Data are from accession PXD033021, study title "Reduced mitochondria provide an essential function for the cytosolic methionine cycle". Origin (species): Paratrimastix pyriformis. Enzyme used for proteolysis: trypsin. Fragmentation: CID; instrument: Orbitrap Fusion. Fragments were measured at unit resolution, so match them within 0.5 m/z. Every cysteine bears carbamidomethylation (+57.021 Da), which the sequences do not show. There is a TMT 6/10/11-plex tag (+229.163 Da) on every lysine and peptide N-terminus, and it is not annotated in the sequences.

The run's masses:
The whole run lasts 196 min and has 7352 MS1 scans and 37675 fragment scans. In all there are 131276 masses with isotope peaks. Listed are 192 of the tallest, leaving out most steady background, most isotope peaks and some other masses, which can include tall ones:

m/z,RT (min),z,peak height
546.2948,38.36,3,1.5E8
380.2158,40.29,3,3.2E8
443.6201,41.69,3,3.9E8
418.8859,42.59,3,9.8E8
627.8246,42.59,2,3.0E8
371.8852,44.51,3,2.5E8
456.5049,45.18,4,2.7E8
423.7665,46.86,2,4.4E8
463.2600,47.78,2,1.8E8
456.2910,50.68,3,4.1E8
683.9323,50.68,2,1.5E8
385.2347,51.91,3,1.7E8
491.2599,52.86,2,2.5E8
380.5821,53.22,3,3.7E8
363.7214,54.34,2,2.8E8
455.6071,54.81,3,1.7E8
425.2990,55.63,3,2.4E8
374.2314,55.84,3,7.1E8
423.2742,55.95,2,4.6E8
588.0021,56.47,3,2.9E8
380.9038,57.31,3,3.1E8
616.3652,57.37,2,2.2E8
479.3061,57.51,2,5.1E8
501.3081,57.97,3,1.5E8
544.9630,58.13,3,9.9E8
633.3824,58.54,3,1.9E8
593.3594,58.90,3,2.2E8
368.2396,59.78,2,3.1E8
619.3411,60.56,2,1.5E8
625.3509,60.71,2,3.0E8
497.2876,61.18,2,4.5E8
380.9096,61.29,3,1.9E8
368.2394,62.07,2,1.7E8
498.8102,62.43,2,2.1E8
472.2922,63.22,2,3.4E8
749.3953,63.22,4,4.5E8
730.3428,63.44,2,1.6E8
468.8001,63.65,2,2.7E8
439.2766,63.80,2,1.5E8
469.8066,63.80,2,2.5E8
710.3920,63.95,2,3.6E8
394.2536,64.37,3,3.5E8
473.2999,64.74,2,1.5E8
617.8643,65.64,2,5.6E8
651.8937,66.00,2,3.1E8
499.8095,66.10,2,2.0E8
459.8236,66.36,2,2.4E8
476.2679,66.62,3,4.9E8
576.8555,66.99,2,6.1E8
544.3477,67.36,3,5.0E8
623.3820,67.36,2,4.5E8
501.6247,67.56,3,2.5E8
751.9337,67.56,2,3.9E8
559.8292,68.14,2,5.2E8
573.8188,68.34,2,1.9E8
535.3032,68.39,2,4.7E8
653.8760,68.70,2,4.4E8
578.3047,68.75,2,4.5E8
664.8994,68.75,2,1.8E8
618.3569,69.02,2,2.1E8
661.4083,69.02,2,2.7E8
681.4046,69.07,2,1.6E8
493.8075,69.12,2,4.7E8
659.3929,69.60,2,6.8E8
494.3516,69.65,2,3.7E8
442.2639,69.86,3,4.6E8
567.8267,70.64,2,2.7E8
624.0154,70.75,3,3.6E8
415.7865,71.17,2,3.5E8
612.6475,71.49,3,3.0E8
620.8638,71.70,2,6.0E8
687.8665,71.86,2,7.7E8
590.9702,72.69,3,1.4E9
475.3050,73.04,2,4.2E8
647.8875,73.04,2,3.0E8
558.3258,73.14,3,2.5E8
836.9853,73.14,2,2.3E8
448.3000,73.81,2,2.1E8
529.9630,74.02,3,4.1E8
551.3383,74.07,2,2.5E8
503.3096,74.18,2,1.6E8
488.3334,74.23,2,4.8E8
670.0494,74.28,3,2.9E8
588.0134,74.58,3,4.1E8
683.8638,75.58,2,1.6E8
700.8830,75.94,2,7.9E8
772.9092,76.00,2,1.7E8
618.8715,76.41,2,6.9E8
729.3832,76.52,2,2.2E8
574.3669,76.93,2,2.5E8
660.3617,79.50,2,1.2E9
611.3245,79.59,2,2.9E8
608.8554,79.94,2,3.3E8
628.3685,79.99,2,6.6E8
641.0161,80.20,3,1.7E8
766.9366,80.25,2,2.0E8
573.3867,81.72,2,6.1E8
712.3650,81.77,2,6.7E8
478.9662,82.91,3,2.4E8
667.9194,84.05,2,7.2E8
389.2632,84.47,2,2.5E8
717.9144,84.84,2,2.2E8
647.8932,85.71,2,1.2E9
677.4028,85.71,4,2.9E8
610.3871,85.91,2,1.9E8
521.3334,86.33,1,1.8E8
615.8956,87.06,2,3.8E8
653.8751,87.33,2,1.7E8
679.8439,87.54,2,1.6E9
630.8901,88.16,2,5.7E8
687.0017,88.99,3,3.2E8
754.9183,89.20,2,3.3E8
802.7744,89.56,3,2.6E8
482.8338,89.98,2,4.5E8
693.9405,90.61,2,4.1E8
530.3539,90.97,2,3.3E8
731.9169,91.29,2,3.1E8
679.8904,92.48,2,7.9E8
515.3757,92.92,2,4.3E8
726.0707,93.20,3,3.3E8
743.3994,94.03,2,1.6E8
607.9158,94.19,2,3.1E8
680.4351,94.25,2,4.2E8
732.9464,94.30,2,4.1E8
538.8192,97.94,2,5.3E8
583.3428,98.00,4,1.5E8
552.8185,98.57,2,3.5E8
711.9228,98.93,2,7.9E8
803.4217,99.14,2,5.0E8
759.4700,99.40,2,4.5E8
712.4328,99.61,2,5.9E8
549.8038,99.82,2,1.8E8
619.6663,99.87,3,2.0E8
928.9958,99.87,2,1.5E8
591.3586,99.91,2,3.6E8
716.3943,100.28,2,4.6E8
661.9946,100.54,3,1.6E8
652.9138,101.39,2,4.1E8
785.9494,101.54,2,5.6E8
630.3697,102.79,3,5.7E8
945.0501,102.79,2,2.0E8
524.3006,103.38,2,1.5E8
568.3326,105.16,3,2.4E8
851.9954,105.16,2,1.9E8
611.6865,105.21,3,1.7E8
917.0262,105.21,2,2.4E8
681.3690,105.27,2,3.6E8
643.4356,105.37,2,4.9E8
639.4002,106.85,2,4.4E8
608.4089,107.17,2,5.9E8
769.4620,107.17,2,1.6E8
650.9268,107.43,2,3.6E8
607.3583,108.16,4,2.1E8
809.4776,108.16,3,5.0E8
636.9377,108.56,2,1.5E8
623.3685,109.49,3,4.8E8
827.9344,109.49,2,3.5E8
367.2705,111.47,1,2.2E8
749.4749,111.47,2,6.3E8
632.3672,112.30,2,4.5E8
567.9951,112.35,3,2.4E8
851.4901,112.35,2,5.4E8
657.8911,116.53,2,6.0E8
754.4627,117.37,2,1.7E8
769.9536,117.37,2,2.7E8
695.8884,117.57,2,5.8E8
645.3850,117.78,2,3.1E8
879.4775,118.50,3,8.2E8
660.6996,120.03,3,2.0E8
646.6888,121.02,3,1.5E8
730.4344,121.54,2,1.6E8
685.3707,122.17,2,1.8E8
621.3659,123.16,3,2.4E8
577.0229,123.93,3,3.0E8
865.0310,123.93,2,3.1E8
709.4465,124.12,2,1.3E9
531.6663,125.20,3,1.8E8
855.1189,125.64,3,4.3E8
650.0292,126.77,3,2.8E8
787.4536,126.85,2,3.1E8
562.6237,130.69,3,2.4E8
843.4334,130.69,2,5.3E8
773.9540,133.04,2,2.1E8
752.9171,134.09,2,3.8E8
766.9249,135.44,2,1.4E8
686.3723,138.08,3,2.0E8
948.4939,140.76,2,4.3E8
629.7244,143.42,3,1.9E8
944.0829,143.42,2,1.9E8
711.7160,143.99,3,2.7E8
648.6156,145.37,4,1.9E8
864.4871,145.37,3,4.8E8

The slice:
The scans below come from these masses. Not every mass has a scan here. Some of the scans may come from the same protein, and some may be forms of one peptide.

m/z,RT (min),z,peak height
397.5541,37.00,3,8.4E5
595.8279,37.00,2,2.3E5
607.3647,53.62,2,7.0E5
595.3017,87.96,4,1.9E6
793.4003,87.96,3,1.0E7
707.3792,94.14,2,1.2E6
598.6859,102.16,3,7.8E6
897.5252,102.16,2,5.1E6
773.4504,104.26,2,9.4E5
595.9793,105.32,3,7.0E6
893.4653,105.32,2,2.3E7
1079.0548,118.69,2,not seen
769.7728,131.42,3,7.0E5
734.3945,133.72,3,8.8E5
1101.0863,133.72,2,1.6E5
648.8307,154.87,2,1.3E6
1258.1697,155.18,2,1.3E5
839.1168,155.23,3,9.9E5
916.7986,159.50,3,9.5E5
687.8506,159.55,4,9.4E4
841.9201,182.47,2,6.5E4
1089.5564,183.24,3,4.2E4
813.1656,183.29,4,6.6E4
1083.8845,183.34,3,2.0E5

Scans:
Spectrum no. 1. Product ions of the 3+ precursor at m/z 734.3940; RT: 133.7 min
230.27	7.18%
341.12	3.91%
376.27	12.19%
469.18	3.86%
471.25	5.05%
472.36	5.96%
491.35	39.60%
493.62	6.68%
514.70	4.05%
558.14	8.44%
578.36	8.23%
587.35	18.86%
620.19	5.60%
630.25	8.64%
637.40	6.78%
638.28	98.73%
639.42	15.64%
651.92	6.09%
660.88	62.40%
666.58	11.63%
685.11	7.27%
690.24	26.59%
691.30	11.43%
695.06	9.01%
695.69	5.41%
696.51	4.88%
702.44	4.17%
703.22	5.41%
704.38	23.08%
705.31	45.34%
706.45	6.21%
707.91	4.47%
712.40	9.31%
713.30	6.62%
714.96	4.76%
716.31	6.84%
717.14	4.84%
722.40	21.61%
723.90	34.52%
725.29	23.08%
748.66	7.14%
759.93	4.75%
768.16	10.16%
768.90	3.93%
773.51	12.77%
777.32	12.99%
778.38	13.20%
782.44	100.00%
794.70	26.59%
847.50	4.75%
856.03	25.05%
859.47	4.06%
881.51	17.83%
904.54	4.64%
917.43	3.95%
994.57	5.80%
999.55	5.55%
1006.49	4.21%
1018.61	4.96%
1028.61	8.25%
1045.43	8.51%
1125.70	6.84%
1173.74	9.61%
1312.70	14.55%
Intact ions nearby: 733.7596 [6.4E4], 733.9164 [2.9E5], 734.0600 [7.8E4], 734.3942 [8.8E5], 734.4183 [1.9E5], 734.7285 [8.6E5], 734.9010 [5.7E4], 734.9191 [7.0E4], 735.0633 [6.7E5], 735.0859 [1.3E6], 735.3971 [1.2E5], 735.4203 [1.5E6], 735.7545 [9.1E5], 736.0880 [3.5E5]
Fragment ions:
y1 376.27
y2 491.35
y3 638.28
y5 794.70
y6 881.51
y7 1028.61
b2 471.25
b3 558.14
b4 705.31
b6 917.43
b7 1045.43
b8 1173.74
b8^2 587.35
b9^2 660.88
b10^2 704.38
b12^2 782.44
b13^2 856.03
y5-NH3 777.32
b8-H2O^2 578.36
b9-H2O^2 651.92
b11-H2O^2 723.90
b12-H2O^2 773.51
b14-H2O^2 904.54
y3 M+1 639.42
b4 M+1 706.45
Proposed sequence: QLSFPDQQFSGVFDK [0.99]

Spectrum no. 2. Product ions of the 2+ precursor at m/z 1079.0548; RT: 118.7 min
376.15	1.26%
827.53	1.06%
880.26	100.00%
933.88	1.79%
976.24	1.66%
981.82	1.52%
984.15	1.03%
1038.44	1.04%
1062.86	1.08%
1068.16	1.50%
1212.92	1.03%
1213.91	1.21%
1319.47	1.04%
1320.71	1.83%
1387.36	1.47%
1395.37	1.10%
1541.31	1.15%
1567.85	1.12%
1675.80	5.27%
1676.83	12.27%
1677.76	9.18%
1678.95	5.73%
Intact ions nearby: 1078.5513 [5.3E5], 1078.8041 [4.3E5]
Fragment ions: none made
Proposed sequence: not identified

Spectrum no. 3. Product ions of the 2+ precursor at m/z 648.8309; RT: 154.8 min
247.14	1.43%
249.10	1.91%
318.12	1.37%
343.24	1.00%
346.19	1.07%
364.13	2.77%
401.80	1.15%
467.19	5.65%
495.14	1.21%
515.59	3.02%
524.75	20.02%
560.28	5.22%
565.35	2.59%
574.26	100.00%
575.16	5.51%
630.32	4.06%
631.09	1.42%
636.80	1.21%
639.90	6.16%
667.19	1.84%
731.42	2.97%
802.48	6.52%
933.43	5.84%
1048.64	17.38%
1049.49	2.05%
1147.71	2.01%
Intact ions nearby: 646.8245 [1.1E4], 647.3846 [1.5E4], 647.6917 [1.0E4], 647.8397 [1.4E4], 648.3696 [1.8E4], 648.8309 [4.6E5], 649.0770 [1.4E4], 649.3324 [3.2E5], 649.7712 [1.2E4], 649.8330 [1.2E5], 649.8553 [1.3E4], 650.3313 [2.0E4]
Fragment ions:
y2 249.10
y3 364.13
b1 343.24
b3 630.32
b4 731.42
b5 802.48
b6 933.43
b7 1048.64
b7^2 524.75
b8 1147.71
p-H2O^2 639.90
b7 M+1 1049.49
Proposed sequence: ITWTAMDVM [0.99]

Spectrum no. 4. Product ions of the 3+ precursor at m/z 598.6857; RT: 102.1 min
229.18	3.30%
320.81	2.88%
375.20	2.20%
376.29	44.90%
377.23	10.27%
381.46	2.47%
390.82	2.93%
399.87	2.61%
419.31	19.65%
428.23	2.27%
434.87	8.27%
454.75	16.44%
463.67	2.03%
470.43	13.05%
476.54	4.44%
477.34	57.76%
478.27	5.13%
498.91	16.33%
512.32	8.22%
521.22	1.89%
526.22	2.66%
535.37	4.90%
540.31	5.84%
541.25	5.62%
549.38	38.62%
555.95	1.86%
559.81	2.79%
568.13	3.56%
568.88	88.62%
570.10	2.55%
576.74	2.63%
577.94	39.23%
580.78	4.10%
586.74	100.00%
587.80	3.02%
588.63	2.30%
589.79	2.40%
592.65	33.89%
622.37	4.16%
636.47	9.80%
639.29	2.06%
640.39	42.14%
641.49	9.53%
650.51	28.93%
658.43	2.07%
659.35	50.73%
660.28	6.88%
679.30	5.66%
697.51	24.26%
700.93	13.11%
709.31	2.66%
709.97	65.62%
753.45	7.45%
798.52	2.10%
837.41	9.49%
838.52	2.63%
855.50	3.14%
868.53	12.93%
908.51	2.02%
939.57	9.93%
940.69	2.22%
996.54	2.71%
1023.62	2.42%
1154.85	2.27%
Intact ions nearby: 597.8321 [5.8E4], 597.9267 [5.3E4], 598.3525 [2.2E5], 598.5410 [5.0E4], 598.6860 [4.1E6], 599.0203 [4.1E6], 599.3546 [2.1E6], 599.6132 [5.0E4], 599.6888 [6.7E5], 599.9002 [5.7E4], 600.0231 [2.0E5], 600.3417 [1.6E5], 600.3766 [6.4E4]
Fragment ions:
y1 376.29
y2 477.34
y4 697.51
y5 798.52
y5^2 399.87
y6 855.50
y7^2 463.67
b5 753.45
b6 868.53
b6^2 434.87
b7 939.57
b7^2 470.43
b8 996.54
b8^2 498.91
b9^2 549.38
b11^2 659.35
b12^2 709.97
y6-H2O^2 419.31
y7-H2O 908.51
y7-H2O^2 454.75
y8-H2O^2 512.32
b9-H2O^2 540.31
b11-H2O^2 650.51
b12-H2O^2 700.93
b10-H2O^2 or y9-H2O^2 568.88
y9^2 or b10^2 577.94
y3 or b4 640.39
p-H2O^3 592.65
y1 M+1 377.23
y2 M+1 478.27
b7 M+1 940.69
Proposed sequence: TPIVIDAGTGYTK [0.99]

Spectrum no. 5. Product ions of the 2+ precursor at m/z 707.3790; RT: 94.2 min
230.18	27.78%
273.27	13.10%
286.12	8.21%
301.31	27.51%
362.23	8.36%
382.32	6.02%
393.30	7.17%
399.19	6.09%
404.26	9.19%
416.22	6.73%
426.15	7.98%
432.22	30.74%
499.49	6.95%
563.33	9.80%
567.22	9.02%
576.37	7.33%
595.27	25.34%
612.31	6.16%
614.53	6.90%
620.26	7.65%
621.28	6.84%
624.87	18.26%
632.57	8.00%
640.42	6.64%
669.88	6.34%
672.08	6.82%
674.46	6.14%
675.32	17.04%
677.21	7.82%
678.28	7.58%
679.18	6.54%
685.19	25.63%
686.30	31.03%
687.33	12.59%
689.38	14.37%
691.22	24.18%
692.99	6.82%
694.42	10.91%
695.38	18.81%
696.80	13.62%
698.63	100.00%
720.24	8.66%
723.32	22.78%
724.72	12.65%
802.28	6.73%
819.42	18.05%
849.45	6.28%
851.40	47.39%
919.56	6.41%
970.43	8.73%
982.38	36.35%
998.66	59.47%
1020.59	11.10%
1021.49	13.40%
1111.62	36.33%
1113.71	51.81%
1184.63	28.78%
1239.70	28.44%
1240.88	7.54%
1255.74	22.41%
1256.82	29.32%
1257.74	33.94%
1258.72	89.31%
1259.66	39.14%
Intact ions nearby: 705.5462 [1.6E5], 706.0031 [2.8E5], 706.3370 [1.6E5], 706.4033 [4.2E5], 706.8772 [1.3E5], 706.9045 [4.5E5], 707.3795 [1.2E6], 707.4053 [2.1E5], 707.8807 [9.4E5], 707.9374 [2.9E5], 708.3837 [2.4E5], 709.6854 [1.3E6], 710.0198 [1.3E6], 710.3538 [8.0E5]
Fragment ions:
y3 416.22
y4 563.33
y5 691.22
y6 819.42
y7 982.38
y8 1113.71
b1 301.31
b2 432.22
b3 595.27
b4 723.32
b5 851.40
b6 998.66
b7 1111.62
b8 1239.70
y2-NH3 286.12
y3-NH3 399.19
y5-NH3 674.46
y6-NH3 802.28
a1 273.27
a2 404.26
a3 567.22
a4 695.38
a6 970.43
p-H2O^2 698.63
b8 M+1 1240.88
Proposed sequence: AMYQQFLQR [0.99]

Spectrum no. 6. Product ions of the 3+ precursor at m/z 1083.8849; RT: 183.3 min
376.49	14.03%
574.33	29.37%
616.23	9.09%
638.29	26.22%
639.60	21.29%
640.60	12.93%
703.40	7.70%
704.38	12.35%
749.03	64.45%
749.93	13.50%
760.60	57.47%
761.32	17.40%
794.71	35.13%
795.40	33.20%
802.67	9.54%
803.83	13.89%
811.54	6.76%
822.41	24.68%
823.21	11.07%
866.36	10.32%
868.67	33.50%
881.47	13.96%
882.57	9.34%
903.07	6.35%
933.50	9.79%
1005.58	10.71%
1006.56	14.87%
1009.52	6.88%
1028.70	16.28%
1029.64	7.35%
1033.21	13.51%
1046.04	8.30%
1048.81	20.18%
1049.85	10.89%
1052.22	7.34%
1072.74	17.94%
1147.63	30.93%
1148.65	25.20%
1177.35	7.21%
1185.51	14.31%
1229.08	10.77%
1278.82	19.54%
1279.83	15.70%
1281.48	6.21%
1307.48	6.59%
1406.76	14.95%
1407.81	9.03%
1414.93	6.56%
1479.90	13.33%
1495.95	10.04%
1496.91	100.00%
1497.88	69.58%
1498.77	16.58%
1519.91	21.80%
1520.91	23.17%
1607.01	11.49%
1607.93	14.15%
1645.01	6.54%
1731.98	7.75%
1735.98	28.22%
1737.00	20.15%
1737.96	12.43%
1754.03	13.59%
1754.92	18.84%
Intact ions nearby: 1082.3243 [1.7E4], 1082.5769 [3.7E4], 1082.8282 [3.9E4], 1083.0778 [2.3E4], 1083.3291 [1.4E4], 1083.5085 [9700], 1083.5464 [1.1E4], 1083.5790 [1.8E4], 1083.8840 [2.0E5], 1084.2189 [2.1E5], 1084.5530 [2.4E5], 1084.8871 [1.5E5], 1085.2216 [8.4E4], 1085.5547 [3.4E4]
Against scan 1, the neutral mass is about 1048.47 Da heavier. Shared peaks include scan 1's y1, y3, y5, y6 and y7. Moved by the same mass, divided by the ion's charge: scan 1's b2 to 1519.91 (b11 here), b3 to 1607.01 (b12 here), b4 to 1754.03 (b13 here), b9^2 to 1185.51 (b18^2 here), b10^2 to 1229.08 (b19^2 here).
Fragment ions:
y1 376.49
y3 638.29
y5 794.71
y6 881.47
y7 1028.70
y11 1496.91
y11^2 749.03
y12^2 822.41
y13^2 866.36
y16^2 1052.22
b5 802.67
b6 933.50
b7 1048.81
b8 1147.63
b9 1278.82
b10 1406.76
b11 1519.91
b11^2 760.60
b12 1607.01
b13 1754.03
b18^2 1185.51
b19^2 1229.08
y11-NH3 1479.90
b12-H2O^2 795.40
b13-H2O 1735.98
b13-H2O^2 868.67
y6 M+1 882.57
y7 M+1 1029.64
b7 M+1 1049.85
b8 M+1 1148.65
b9 M+1 1279.83
b10 M+1 1407.81
y11 M+1 1497.88
b11 M+1 1520.91
b12 M+1 1607.93
b13-H2O M+1 1737.00
Proposed sequence: ITWTAMDVMQLSFPDQQFSGVFDK [0.99]

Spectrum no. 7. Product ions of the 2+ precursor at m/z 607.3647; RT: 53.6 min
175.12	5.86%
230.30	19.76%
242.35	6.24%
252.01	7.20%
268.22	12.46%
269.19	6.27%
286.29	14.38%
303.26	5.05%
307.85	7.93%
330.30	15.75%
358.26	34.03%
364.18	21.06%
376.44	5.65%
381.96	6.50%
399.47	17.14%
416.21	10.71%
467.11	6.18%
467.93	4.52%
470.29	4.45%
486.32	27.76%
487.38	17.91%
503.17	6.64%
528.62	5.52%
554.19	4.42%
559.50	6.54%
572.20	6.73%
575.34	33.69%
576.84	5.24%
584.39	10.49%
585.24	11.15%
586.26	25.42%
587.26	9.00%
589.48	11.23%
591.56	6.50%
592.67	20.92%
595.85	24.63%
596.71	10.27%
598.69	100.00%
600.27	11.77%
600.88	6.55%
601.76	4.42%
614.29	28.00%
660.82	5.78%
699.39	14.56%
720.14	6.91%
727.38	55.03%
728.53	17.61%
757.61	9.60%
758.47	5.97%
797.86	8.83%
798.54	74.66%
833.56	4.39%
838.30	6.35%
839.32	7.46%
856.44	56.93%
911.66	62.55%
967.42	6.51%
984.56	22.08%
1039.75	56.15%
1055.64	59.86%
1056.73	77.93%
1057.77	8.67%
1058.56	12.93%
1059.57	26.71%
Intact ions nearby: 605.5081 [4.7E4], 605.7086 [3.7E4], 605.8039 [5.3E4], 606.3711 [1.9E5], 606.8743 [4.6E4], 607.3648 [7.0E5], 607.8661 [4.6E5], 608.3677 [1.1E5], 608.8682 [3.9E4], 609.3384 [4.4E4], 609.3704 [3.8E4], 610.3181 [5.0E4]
Fragment ions:
y1 175.12
y2 303.26
y3 416.21
y4 487.38
y6 728.53
y7 856.44
b1 358.26
b2 486.32
b3 614.29
b4 727.38
b5 798.54
b6 911.66
b7 1039.75
y2-NH3 286.29
y4-NH3 470.29
a1 330.30
a3 586.26
p-H2O^2 598.69
Proposed sequence: QQQLALQR [0.99]

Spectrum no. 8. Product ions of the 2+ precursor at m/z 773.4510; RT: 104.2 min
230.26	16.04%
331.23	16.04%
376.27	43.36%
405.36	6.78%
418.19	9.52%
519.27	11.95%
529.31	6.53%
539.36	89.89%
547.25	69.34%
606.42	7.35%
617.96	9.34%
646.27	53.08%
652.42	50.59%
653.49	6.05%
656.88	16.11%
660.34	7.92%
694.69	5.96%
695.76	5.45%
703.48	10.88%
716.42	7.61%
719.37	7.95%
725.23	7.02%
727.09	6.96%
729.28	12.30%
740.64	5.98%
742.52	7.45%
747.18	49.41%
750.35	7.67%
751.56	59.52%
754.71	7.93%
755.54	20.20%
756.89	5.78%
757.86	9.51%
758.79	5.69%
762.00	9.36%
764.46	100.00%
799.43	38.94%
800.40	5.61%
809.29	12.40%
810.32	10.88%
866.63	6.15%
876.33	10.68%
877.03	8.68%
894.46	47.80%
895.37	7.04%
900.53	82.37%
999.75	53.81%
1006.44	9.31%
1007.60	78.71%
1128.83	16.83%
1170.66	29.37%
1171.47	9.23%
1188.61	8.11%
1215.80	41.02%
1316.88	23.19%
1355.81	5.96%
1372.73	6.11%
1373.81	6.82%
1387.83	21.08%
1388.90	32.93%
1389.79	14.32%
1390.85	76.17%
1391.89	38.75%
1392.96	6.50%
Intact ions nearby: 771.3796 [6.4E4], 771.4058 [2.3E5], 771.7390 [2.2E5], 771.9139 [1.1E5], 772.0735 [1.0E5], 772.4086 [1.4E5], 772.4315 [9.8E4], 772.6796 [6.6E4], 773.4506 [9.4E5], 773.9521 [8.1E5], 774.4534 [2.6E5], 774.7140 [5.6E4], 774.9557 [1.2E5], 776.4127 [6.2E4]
Fragment ions:
y1 376.27
y2 539.36
y3 652.42
y4 799.43
y5 900.53
y6 999.75
y7 1128.83
y8 1215.80
b1 331.23
b2 418.19
b3 547.25
b4 646.27
b6 894.46
b7 1007.60
b8 1170.66
b3-H2O 529.31
a3 519.27
a5 719.37
p-H2O^2 764.46
y3 M+1 653.49
y4 M+1 800.40
b6 M+1 895.37
b8 M+1 1171.47
Proposed sequence: TSEVTFLYK [0.99]

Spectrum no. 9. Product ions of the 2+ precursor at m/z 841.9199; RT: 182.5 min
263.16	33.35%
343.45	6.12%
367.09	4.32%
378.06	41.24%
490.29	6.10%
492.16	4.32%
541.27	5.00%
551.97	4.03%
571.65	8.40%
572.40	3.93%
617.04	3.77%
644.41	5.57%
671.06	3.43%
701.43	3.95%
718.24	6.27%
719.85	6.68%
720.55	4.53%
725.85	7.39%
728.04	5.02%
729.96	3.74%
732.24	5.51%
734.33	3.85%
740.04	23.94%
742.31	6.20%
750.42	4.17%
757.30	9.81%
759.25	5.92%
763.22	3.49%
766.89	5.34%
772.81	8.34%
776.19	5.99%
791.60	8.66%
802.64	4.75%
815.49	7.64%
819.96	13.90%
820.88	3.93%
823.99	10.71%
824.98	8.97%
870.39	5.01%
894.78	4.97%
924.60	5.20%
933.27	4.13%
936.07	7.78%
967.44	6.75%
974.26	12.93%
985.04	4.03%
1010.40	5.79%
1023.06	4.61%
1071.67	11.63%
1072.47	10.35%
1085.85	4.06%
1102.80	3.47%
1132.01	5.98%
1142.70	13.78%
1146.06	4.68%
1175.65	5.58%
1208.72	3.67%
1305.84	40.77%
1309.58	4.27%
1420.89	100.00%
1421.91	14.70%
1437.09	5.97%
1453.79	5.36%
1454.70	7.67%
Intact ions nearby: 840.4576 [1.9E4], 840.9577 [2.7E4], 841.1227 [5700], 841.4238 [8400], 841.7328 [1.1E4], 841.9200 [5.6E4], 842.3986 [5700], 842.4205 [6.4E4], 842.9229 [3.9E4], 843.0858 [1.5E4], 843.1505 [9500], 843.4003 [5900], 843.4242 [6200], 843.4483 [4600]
Fragment ions: none made
Proposed sequence: no peptide assigned

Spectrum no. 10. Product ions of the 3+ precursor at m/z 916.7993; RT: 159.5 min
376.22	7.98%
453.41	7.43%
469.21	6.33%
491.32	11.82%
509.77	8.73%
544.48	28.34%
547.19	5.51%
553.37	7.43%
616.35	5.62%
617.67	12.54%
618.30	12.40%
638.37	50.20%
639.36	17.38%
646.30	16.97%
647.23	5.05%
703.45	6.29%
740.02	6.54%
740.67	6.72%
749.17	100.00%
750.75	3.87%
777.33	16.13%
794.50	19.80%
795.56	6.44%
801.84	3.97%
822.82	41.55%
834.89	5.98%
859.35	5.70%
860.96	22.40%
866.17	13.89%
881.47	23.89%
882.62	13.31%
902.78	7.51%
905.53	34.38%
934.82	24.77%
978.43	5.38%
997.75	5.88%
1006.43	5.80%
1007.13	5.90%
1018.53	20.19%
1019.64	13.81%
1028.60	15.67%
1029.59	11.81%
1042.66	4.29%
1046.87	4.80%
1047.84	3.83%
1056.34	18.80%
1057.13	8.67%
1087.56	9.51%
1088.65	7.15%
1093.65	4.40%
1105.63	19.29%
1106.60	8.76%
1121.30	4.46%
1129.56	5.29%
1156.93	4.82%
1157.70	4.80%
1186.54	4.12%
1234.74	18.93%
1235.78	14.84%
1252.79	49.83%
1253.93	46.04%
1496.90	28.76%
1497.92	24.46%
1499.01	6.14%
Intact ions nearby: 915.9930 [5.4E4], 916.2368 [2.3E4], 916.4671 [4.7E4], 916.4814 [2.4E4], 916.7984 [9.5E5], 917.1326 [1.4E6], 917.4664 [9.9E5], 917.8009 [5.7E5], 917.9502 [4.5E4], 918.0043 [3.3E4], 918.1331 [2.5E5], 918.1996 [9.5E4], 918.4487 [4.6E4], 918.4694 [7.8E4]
Against scan 6, the neutral mass is about 501.26 Da lighter. The peaks in common include scan 6's y3, y5, y6, y7, y11, y11^2, y12^2 and y13^2. Shifted by that mass: scan 6's b7 to 547.19 (b3 here), b8 to 646.30 (b4 here), b9 to 777.33 (b5 here), b10 to 905.53 (b6 here), b11 to 1018.53 (b7 here).
Fragment ions:
y1 376.22
y2 491.32
y3 638.37
y5 794.50
y6 881.47
y7 1028.60
y11 1496.90
y11^2 749.17
y12^2 822.82
y13^2 866.17
b3 547.19
b4 646.30
b5 777.33
b6 905.53
b7 1018.53
b7^2 509.77
b8 1105.63
b9 1252.79
b13^2 860.96
b14^2 934.82
b16^2 1006.43
b17^2 1056.34
b18^2 1129.56
y11-H2O^2 740.02
b8-H2O 1087.56
b9-H2O 1234.74
b16-H2O^2 997.75
y3 M+1 639.36
b4 M+1 647.23
y5 M+1 795.56
y6 M+1 882.62
b7 M+1 1019.64
y7 M+1 1029.59
b8 M+1 1106.60
b9-H2O M+1 1235.78
b9 M+1 1253.93
y11 M+1 1497.92
Proposed sequence: AMDVMQLSFPDQQFSGVFDK [0.99]

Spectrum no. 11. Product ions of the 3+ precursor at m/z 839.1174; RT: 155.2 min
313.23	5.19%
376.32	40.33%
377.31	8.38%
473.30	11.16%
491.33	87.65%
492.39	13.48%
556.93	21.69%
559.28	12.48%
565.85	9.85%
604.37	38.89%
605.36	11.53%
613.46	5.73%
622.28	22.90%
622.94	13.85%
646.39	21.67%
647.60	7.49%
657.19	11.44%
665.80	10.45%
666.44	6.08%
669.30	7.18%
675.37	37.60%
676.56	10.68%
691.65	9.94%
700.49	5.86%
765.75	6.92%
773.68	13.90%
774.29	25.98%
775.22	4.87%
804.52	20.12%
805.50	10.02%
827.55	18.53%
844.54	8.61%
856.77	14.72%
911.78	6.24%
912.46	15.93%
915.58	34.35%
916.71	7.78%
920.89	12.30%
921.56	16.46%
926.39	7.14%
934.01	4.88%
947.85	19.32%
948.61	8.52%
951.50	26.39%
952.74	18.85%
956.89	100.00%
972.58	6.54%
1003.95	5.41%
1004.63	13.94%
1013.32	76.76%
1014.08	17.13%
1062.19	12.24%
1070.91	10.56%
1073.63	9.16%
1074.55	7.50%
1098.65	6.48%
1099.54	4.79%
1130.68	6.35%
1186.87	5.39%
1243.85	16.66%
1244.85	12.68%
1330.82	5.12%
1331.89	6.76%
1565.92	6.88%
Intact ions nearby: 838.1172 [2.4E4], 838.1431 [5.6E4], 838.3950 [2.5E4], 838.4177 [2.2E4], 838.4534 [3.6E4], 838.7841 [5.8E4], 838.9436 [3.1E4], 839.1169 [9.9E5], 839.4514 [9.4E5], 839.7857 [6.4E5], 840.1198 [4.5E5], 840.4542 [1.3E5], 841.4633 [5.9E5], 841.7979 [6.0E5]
Fragment ions:
y1 376.32
y2 491.33
y3 604.37
y4 675.37
y5 804.52
y6 951.50
y7 1098.65
b3 559.28
b4 646.39
b6 844.54
b7 915.58
b8 972.58
b9 1073.63
b10 1130.68
b10^2 565.85
b11^2 622.28
b12 1330.82
b12^2 665.80
b15^2 856.77
b16^2 920.89
b17^2 956.89
b18^2 1013.32
b19^2 1070.91
y2-H2O 473.30
b10-H2O^2 556.93
b11-H2O^2 613.46
b13-H2O^2 700.49
b18-H2O^2 1003.95
y1 M+1 377.31
y2 M+1 492.39
y3 M+1 605.36
y4 M+1 676.56
y5 M+1 805.50
b7 M+1 916.71
b9 M+1 1074.55
y7 M+1 1099.54
Proposed sequence: LSESPTAGTGLSSFFEALDK [0.99]

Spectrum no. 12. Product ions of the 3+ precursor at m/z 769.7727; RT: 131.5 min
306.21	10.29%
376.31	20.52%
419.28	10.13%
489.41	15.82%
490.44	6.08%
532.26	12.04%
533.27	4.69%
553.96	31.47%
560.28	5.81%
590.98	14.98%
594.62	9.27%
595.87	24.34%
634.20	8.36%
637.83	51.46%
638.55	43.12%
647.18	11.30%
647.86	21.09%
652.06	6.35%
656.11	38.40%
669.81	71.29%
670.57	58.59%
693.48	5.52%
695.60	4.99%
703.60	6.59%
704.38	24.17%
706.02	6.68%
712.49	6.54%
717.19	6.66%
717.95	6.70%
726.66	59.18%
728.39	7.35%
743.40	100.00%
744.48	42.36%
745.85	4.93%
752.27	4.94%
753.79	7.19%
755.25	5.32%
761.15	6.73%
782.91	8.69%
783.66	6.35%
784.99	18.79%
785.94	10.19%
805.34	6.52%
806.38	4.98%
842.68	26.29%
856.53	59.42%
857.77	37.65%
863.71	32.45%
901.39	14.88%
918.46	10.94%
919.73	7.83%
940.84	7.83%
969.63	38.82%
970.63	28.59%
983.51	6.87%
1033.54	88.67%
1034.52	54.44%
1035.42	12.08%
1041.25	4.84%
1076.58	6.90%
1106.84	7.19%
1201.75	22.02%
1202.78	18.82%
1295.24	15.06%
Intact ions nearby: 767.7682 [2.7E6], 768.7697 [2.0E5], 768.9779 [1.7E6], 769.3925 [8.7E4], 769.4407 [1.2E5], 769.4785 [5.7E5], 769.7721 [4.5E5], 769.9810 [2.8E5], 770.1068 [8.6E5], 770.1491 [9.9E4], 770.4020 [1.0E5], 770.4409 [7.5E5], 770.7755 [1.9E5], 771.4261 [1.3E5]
Fragment ions:
y7 743.40
y8 856.53
y9 969.63
y10^2 553.96
y12^2 637.83
y13^2 695.60
y19^2 983.51
y19^3 656.11
b6 805.34
b7 918.46
b8 1033.54
b10 1201.75
b11^2 669.81
b12^2 726.66
b13^2 782.91
y7 M+1 744.48
y9 M+1 970.63
b8 M+1 1034.52
b10 M+1 1202.78
Proposed sequence: LGYAGNLDPAHIIPTVVATR [0.90]

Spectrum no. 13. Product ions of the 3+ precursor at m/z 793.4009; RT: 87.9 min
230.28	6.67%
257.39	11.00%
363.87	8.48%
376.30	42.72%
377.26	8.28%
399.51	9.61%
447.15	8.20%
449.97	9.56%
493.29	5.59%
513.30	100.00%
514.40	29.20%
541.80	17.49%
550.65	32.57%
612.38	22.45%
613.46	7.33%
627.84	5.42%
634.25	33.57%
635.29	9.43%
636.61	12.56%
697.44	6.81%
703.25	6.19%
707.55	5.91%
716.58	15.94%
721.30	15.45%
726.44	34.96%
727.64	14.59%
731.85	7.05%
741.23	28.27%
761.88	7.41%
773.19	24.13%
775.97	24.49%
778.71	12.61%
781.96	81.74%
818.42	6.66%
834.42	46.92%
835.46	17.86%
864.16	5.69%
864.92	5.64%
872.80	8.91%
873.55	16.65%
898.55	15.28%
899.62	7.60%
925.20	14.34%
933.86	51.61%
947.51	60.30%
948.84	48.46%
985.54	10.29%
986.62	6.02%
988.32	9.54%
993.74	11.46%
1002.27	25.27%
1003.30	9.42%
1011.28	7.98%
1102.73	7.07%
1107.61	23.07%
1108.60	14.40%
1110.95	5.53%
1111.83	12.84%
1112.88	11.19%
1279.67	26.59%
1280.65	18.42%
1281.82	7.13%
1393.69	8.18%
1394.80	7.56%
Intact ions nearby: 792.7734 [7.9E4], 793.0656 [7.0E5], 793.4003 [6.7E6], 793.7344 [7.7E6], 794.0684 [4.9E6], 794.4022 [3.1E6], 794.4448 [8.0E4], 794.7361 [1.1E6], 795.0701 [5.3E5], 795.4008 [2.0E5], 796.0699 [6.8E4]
Fragment ions:
y1 376.30
y2 513.30
y2^2 257.39
y3 612.38
y4 726.44
y4^2 363.87
y6 898.55
y6^2 449.97
y7 985.54
y7^2 493.29
y8^2 550.65
y10^2 636.61
y11^2 716.58
y12^2 773.19
y14^2 872.80
b4 634.25
b5 721.30
b6 834.42
b7 947.51
b8 1107.61
b10 1279.67
b11 1393.69
b11^2 697.44
b12^2 741.23
b16^2 933.86
b17^2 1002.27
y11-H2O^2 707.55
y14-H2O^2 864.16
b5-H2O 703.25
b12-H2O^2 731.85
y5^2 or y9-H2O^3 399.51
y1 M+1 377.26
y2 M+1 514.40
y3 M+1 613.46
b4 M+1 635.29
b6 M+1 835.46
y6 M+1 899.62
y7 M+1 986.62
b8 M+1 1108.60
b10 M+1 1280.65
b11 M+1 1394.80
Proposed sequence: GTMDSLLCGDNSTANVHK [0.99]

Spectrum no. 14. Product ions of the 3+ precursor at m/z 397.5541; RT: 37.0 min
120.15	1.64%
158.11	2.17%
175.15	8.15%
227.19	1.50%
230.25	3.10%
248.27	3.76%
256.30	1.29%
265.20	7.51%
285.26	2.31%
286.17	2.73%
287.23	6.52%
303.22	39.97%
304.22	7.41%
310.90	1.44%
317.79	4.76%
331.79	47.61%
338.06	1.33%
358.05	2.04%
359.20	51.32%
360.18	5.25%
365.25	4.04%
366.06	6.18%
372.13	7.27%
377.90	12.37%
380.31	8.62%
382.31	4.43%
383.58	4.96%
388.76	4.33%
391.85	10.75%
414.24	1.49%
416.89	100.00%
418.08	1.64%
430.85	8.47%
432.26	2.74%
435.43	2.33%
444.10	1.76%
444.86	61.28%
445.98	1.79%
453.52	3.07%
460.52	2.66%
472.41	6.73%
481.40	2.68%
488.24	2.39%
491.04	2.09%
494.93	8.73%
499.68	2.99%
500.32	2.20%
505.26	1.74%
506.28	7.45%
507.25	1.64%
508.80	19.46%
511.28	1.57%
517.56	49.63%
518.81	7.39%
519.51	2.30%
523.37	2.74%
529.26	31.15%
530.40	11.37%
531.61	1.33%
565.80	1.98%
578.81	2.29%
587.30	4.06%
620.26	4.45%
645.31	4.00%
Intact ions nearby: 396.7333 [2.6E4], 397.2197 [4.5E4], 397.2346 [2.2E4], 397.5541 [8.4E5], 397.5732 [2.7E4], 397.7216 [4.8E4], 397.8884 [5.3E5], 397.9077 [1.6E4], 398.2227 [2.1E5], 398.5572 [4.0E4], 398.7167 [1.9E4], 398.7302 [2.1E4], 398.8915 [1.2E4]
Fragment ions:
y1 175.15
y2 303.22
y3 432.26
y4 529.26
y4^2 265.20
y6^2 416.89
b1 359.20
b2 506.28
b3^2 331.79
b4^2 380.31
b5^2 444.86
b6^2 508.80
y1-NH3 158.11
y2-NH3 286.17
b2-H2O 488.24
b3-NH3 645.31
p-H2O^3 391.85
b1 M+1 360.18
b2 M+1 507.25
y4 M+1 530.40
Proposed sequence: EFRPEQR [0.99]

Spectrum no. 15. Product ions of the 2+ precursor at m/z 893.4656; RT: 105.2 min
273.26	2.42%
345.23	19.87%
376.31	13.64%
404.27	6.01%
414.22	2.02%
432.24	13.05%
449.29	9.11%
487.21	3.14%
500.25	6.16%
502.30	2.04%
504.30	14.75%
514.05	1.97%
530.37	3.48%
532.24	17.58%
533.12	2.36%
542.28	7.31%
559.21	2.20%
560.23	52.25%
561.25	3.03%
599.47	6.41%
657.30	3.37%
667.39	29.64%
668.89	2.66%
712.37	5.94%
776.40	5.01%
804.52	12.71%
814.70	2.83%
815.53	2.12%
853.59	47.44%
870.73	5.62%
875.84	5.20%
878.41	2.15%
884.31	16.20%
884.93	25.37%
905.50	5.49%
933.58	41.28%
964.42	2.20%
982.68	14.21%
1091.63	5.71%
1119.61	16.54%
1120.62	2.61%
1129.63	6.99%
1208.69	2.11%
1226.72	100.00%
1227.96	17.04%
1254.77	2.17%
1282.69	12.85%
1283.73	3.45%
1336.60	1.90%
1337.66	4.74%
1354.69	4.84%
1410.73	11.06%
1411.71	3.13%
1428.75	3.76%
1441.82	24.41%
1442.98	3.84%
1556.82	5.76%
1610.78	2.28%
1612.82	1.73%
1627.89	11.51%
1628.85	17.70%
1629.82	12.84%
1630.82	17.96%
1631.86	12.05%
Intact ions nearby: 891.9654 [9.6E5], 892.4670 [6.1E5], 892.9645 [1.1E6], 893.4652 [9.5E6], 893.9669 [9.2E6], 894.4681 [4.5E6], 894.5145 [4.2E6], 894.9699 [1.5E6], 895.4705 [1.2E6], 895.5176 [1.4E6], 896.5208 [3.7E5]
Fragment ions:
y1 376.31
y2 504.30
y3 667.39
y4 853.59
y5 982.68
y6 1129.63
y7 1226.72
y8 1354.69
y9 1441.82
b1 345.23
b2 432.24
b3 560.23
b4 657.30
b5 804.52
b6 933.58
b7 1119.61
b8 1282.69
b9 1410.73
y7-H2O 1208.69
y8-NH3 1337.66
y8-H2O^2 668.89
b2-H2O 414.22
b3-H2O 542.28
a2 404.27
a3 532.24
a5 776.40
a6 905.50
a7 1091.63
p-H2O^2 884.31
b3 M+1 561.25
b7 M+1 1120.62
b8 M+1 1283.73
b9 M+1 1411.71
y9 M+1 1442.98
Proposed sequence: DSQPFEWYQK [0.99]

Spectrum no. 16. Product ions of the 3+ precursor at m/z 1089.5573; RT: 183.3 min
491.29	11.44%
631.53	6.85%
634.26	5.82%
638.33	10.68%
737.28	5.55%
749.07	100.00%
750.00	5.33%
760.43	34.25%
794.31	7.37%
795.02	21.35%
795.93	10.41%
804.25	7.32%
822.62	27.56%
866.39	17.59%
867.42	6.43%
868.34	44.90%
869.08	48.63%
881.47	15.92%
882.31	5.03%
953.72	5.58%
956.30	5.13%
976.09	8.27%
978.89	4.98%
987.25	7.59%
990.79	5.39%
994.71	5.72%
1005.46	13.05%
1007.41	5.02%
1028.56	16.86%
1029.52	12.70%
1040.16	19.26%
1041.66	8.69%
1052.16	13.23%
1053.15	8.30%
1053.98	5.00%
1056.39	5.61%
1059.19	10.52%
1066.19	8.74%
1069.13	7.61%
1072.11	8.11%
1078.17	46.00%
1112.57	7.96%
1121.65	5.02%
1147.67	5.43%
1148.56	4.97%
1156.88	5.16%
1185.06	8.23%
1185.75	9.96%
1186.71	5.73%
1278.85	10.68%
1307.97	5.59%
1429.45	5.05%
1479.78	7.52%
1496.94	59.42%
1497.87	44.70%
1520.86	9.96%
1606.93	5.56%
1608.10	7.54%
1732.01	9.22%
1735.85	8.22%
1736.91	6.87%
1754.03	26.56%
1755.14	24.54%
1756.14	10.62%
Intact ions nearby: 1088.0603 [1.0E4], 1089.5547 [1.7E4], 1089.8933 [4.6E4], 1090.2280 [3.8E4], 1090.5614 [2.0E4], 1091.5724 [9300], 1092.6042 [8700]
Fragment ions:
y2 491.29
y3 638.33
y4 737.28
y5 794.31
y6 881.47
y7 1028.56
y11 1496.94
y11^2 749.07
y12^2 822.62
y13^2 866.39
b8 1147.67
y11-NH3 1479.78
y6 M+1 882.31
y7 M+1 1029.52
b8 M+1 1148.56
y11 M+1 1497.87
Proposed sequence: ITWTAMDVM[+15.9949]QLSFPDQQFSGVFDK picked at isotope +1 [0.45]; alternatively ITWTAM[+15.9949]DVMQLSFPDQQFSGVFDK picked at isotope +1 [0.40]; alternatively none of these [0.15]
The doubt is over which residue is modified.

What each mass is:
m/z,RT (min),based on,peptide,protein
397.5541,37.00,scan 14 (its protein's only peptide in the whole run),EFRPEQR,Glycosyltransferase (A0ABQ8USS6) (rests on one peptide)
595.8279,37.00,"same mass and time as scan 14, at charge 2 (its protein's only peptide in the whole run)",EFRPEQR,Glycosyltransferase (A0ABQ8USS6) (rests on one peptide)
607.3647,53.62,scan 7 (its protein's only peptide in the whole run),QQQLALQR,Uncharacterized protein (A0ABQ8USQ1) (rests on one peptide)
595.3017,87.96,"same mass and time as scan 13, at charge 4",GTMDSLLCGDNSTANVHK,Methyltransferase type 11 domain-containing protein (A0ABQ8UF84)
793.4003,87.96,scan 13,GTMDSLLCGDNSTANVHK,Methyltransferase type 11 domain-containing protein (A0ABQ8UF84)
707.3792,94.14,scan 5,AMYQQFLQR,Cathepsin L2 (A0ABQ8URS4)
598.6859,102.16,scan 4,TPIVIDAGTGYTK,Actin-related protein 3 (A0ABQ8UU89)
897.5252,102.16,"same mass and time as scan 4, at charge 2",TPIVIDAGTGYTK,Actin-related protein 3 (A0ABQ8UU89)
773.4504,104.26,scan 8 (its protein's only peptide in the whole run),TSEVTFLYK,DNA mismatch repair protein Msh6 (A0ABQ8UI41) (rests on one peptide)
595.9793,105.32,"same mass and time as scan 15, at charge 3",DSQPFEWYQK,Methyltransferase type 11 domain-containing protein (A0ABQ8UF84)
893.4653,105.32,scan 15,DSQPFEWYQK,Methyltransferase type 11 domain-containing protein (A0ABQ8UF84)
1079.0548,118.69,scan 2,unassigned,-
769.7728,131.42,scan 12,LGYAGNLDPAHIIPTVVATR,Actin-related protein 3 (A0ABQ8UU89)
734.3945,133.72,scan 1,QLSFPDQQFSGVFDK,Methyltransferase type 11 domain-containing protein (A0ABQ8UF84)
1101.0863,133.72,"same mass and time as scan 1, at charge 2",QLSFPDQQFSGVFDK,Methyltransferase type 11 domain-containing protein (A0ABQ8UF84)
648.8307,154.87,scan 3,ITWTAMDVM,Methyltransferase type 11 domain-containing protein (A0ABQ8UF84)
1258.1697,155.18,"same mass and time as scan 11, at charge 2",LSESPTAGTGLSSFFEALDK,Cathepsin L2 (A0ABQ8URS4)
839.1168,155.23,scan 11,LSESPTAGTGLSSFFEALDK,Cathepsin L2 (A0ABQ8URS4)
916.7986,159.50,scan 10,AMDVMQLSFPDQQFSGVFDK,Methyltransferase type 11 domain-containing protein (A0ABQ8UF84)
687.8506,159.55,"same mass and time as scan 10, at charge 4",AMDVMQLSFPDQQFSGVFDK,Methyltransferase type 11 domain-containing protein (A0ABQ8UF84)
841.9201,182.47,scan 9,unassigned,-
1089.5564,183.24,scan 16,ITWTAMDVM[+15.9949]QLSFPDQQFSGVFDK picked at isotope +1 (site uncertain),Methyltransferase type 11 domain-containing protein (A0ABQ8UF84)
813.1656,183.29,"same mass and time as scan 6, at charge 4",ITWTAMDVMQLSFPDQQFSGVFDK,Methyltransferase type 11 domain-containing protein (A0ABQ8UF84)
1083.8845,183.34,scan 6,ITWTAMDVMQLSFPDQQFSGVFDK,Methyltransferase type 11 domain-containing protein (A0ABQ8UF84)

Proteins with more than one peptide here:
- Scans 1, 3, 6, 10, 13, 15 and 16: 6 peptides of Methyltransferase type 11 domain-containing protein (PAPYR_6439, A0ABQ8UF84). These scans cover residues 17-26 and 90-131 of its 217 residues.
- Scans 4 and 12: 2 peptides of Actin-related protein 3 (PAPYR_697, A0ABQ8UU89). These scans cover residues 5-37 of its 414 residues.
- Scans 5 and 11: 2 peptides of Cathepsin L2 (PAPYR_2255, A0ABQ8URS4). These scans cover residues 86-105 and 643-651 of its 1630 residues.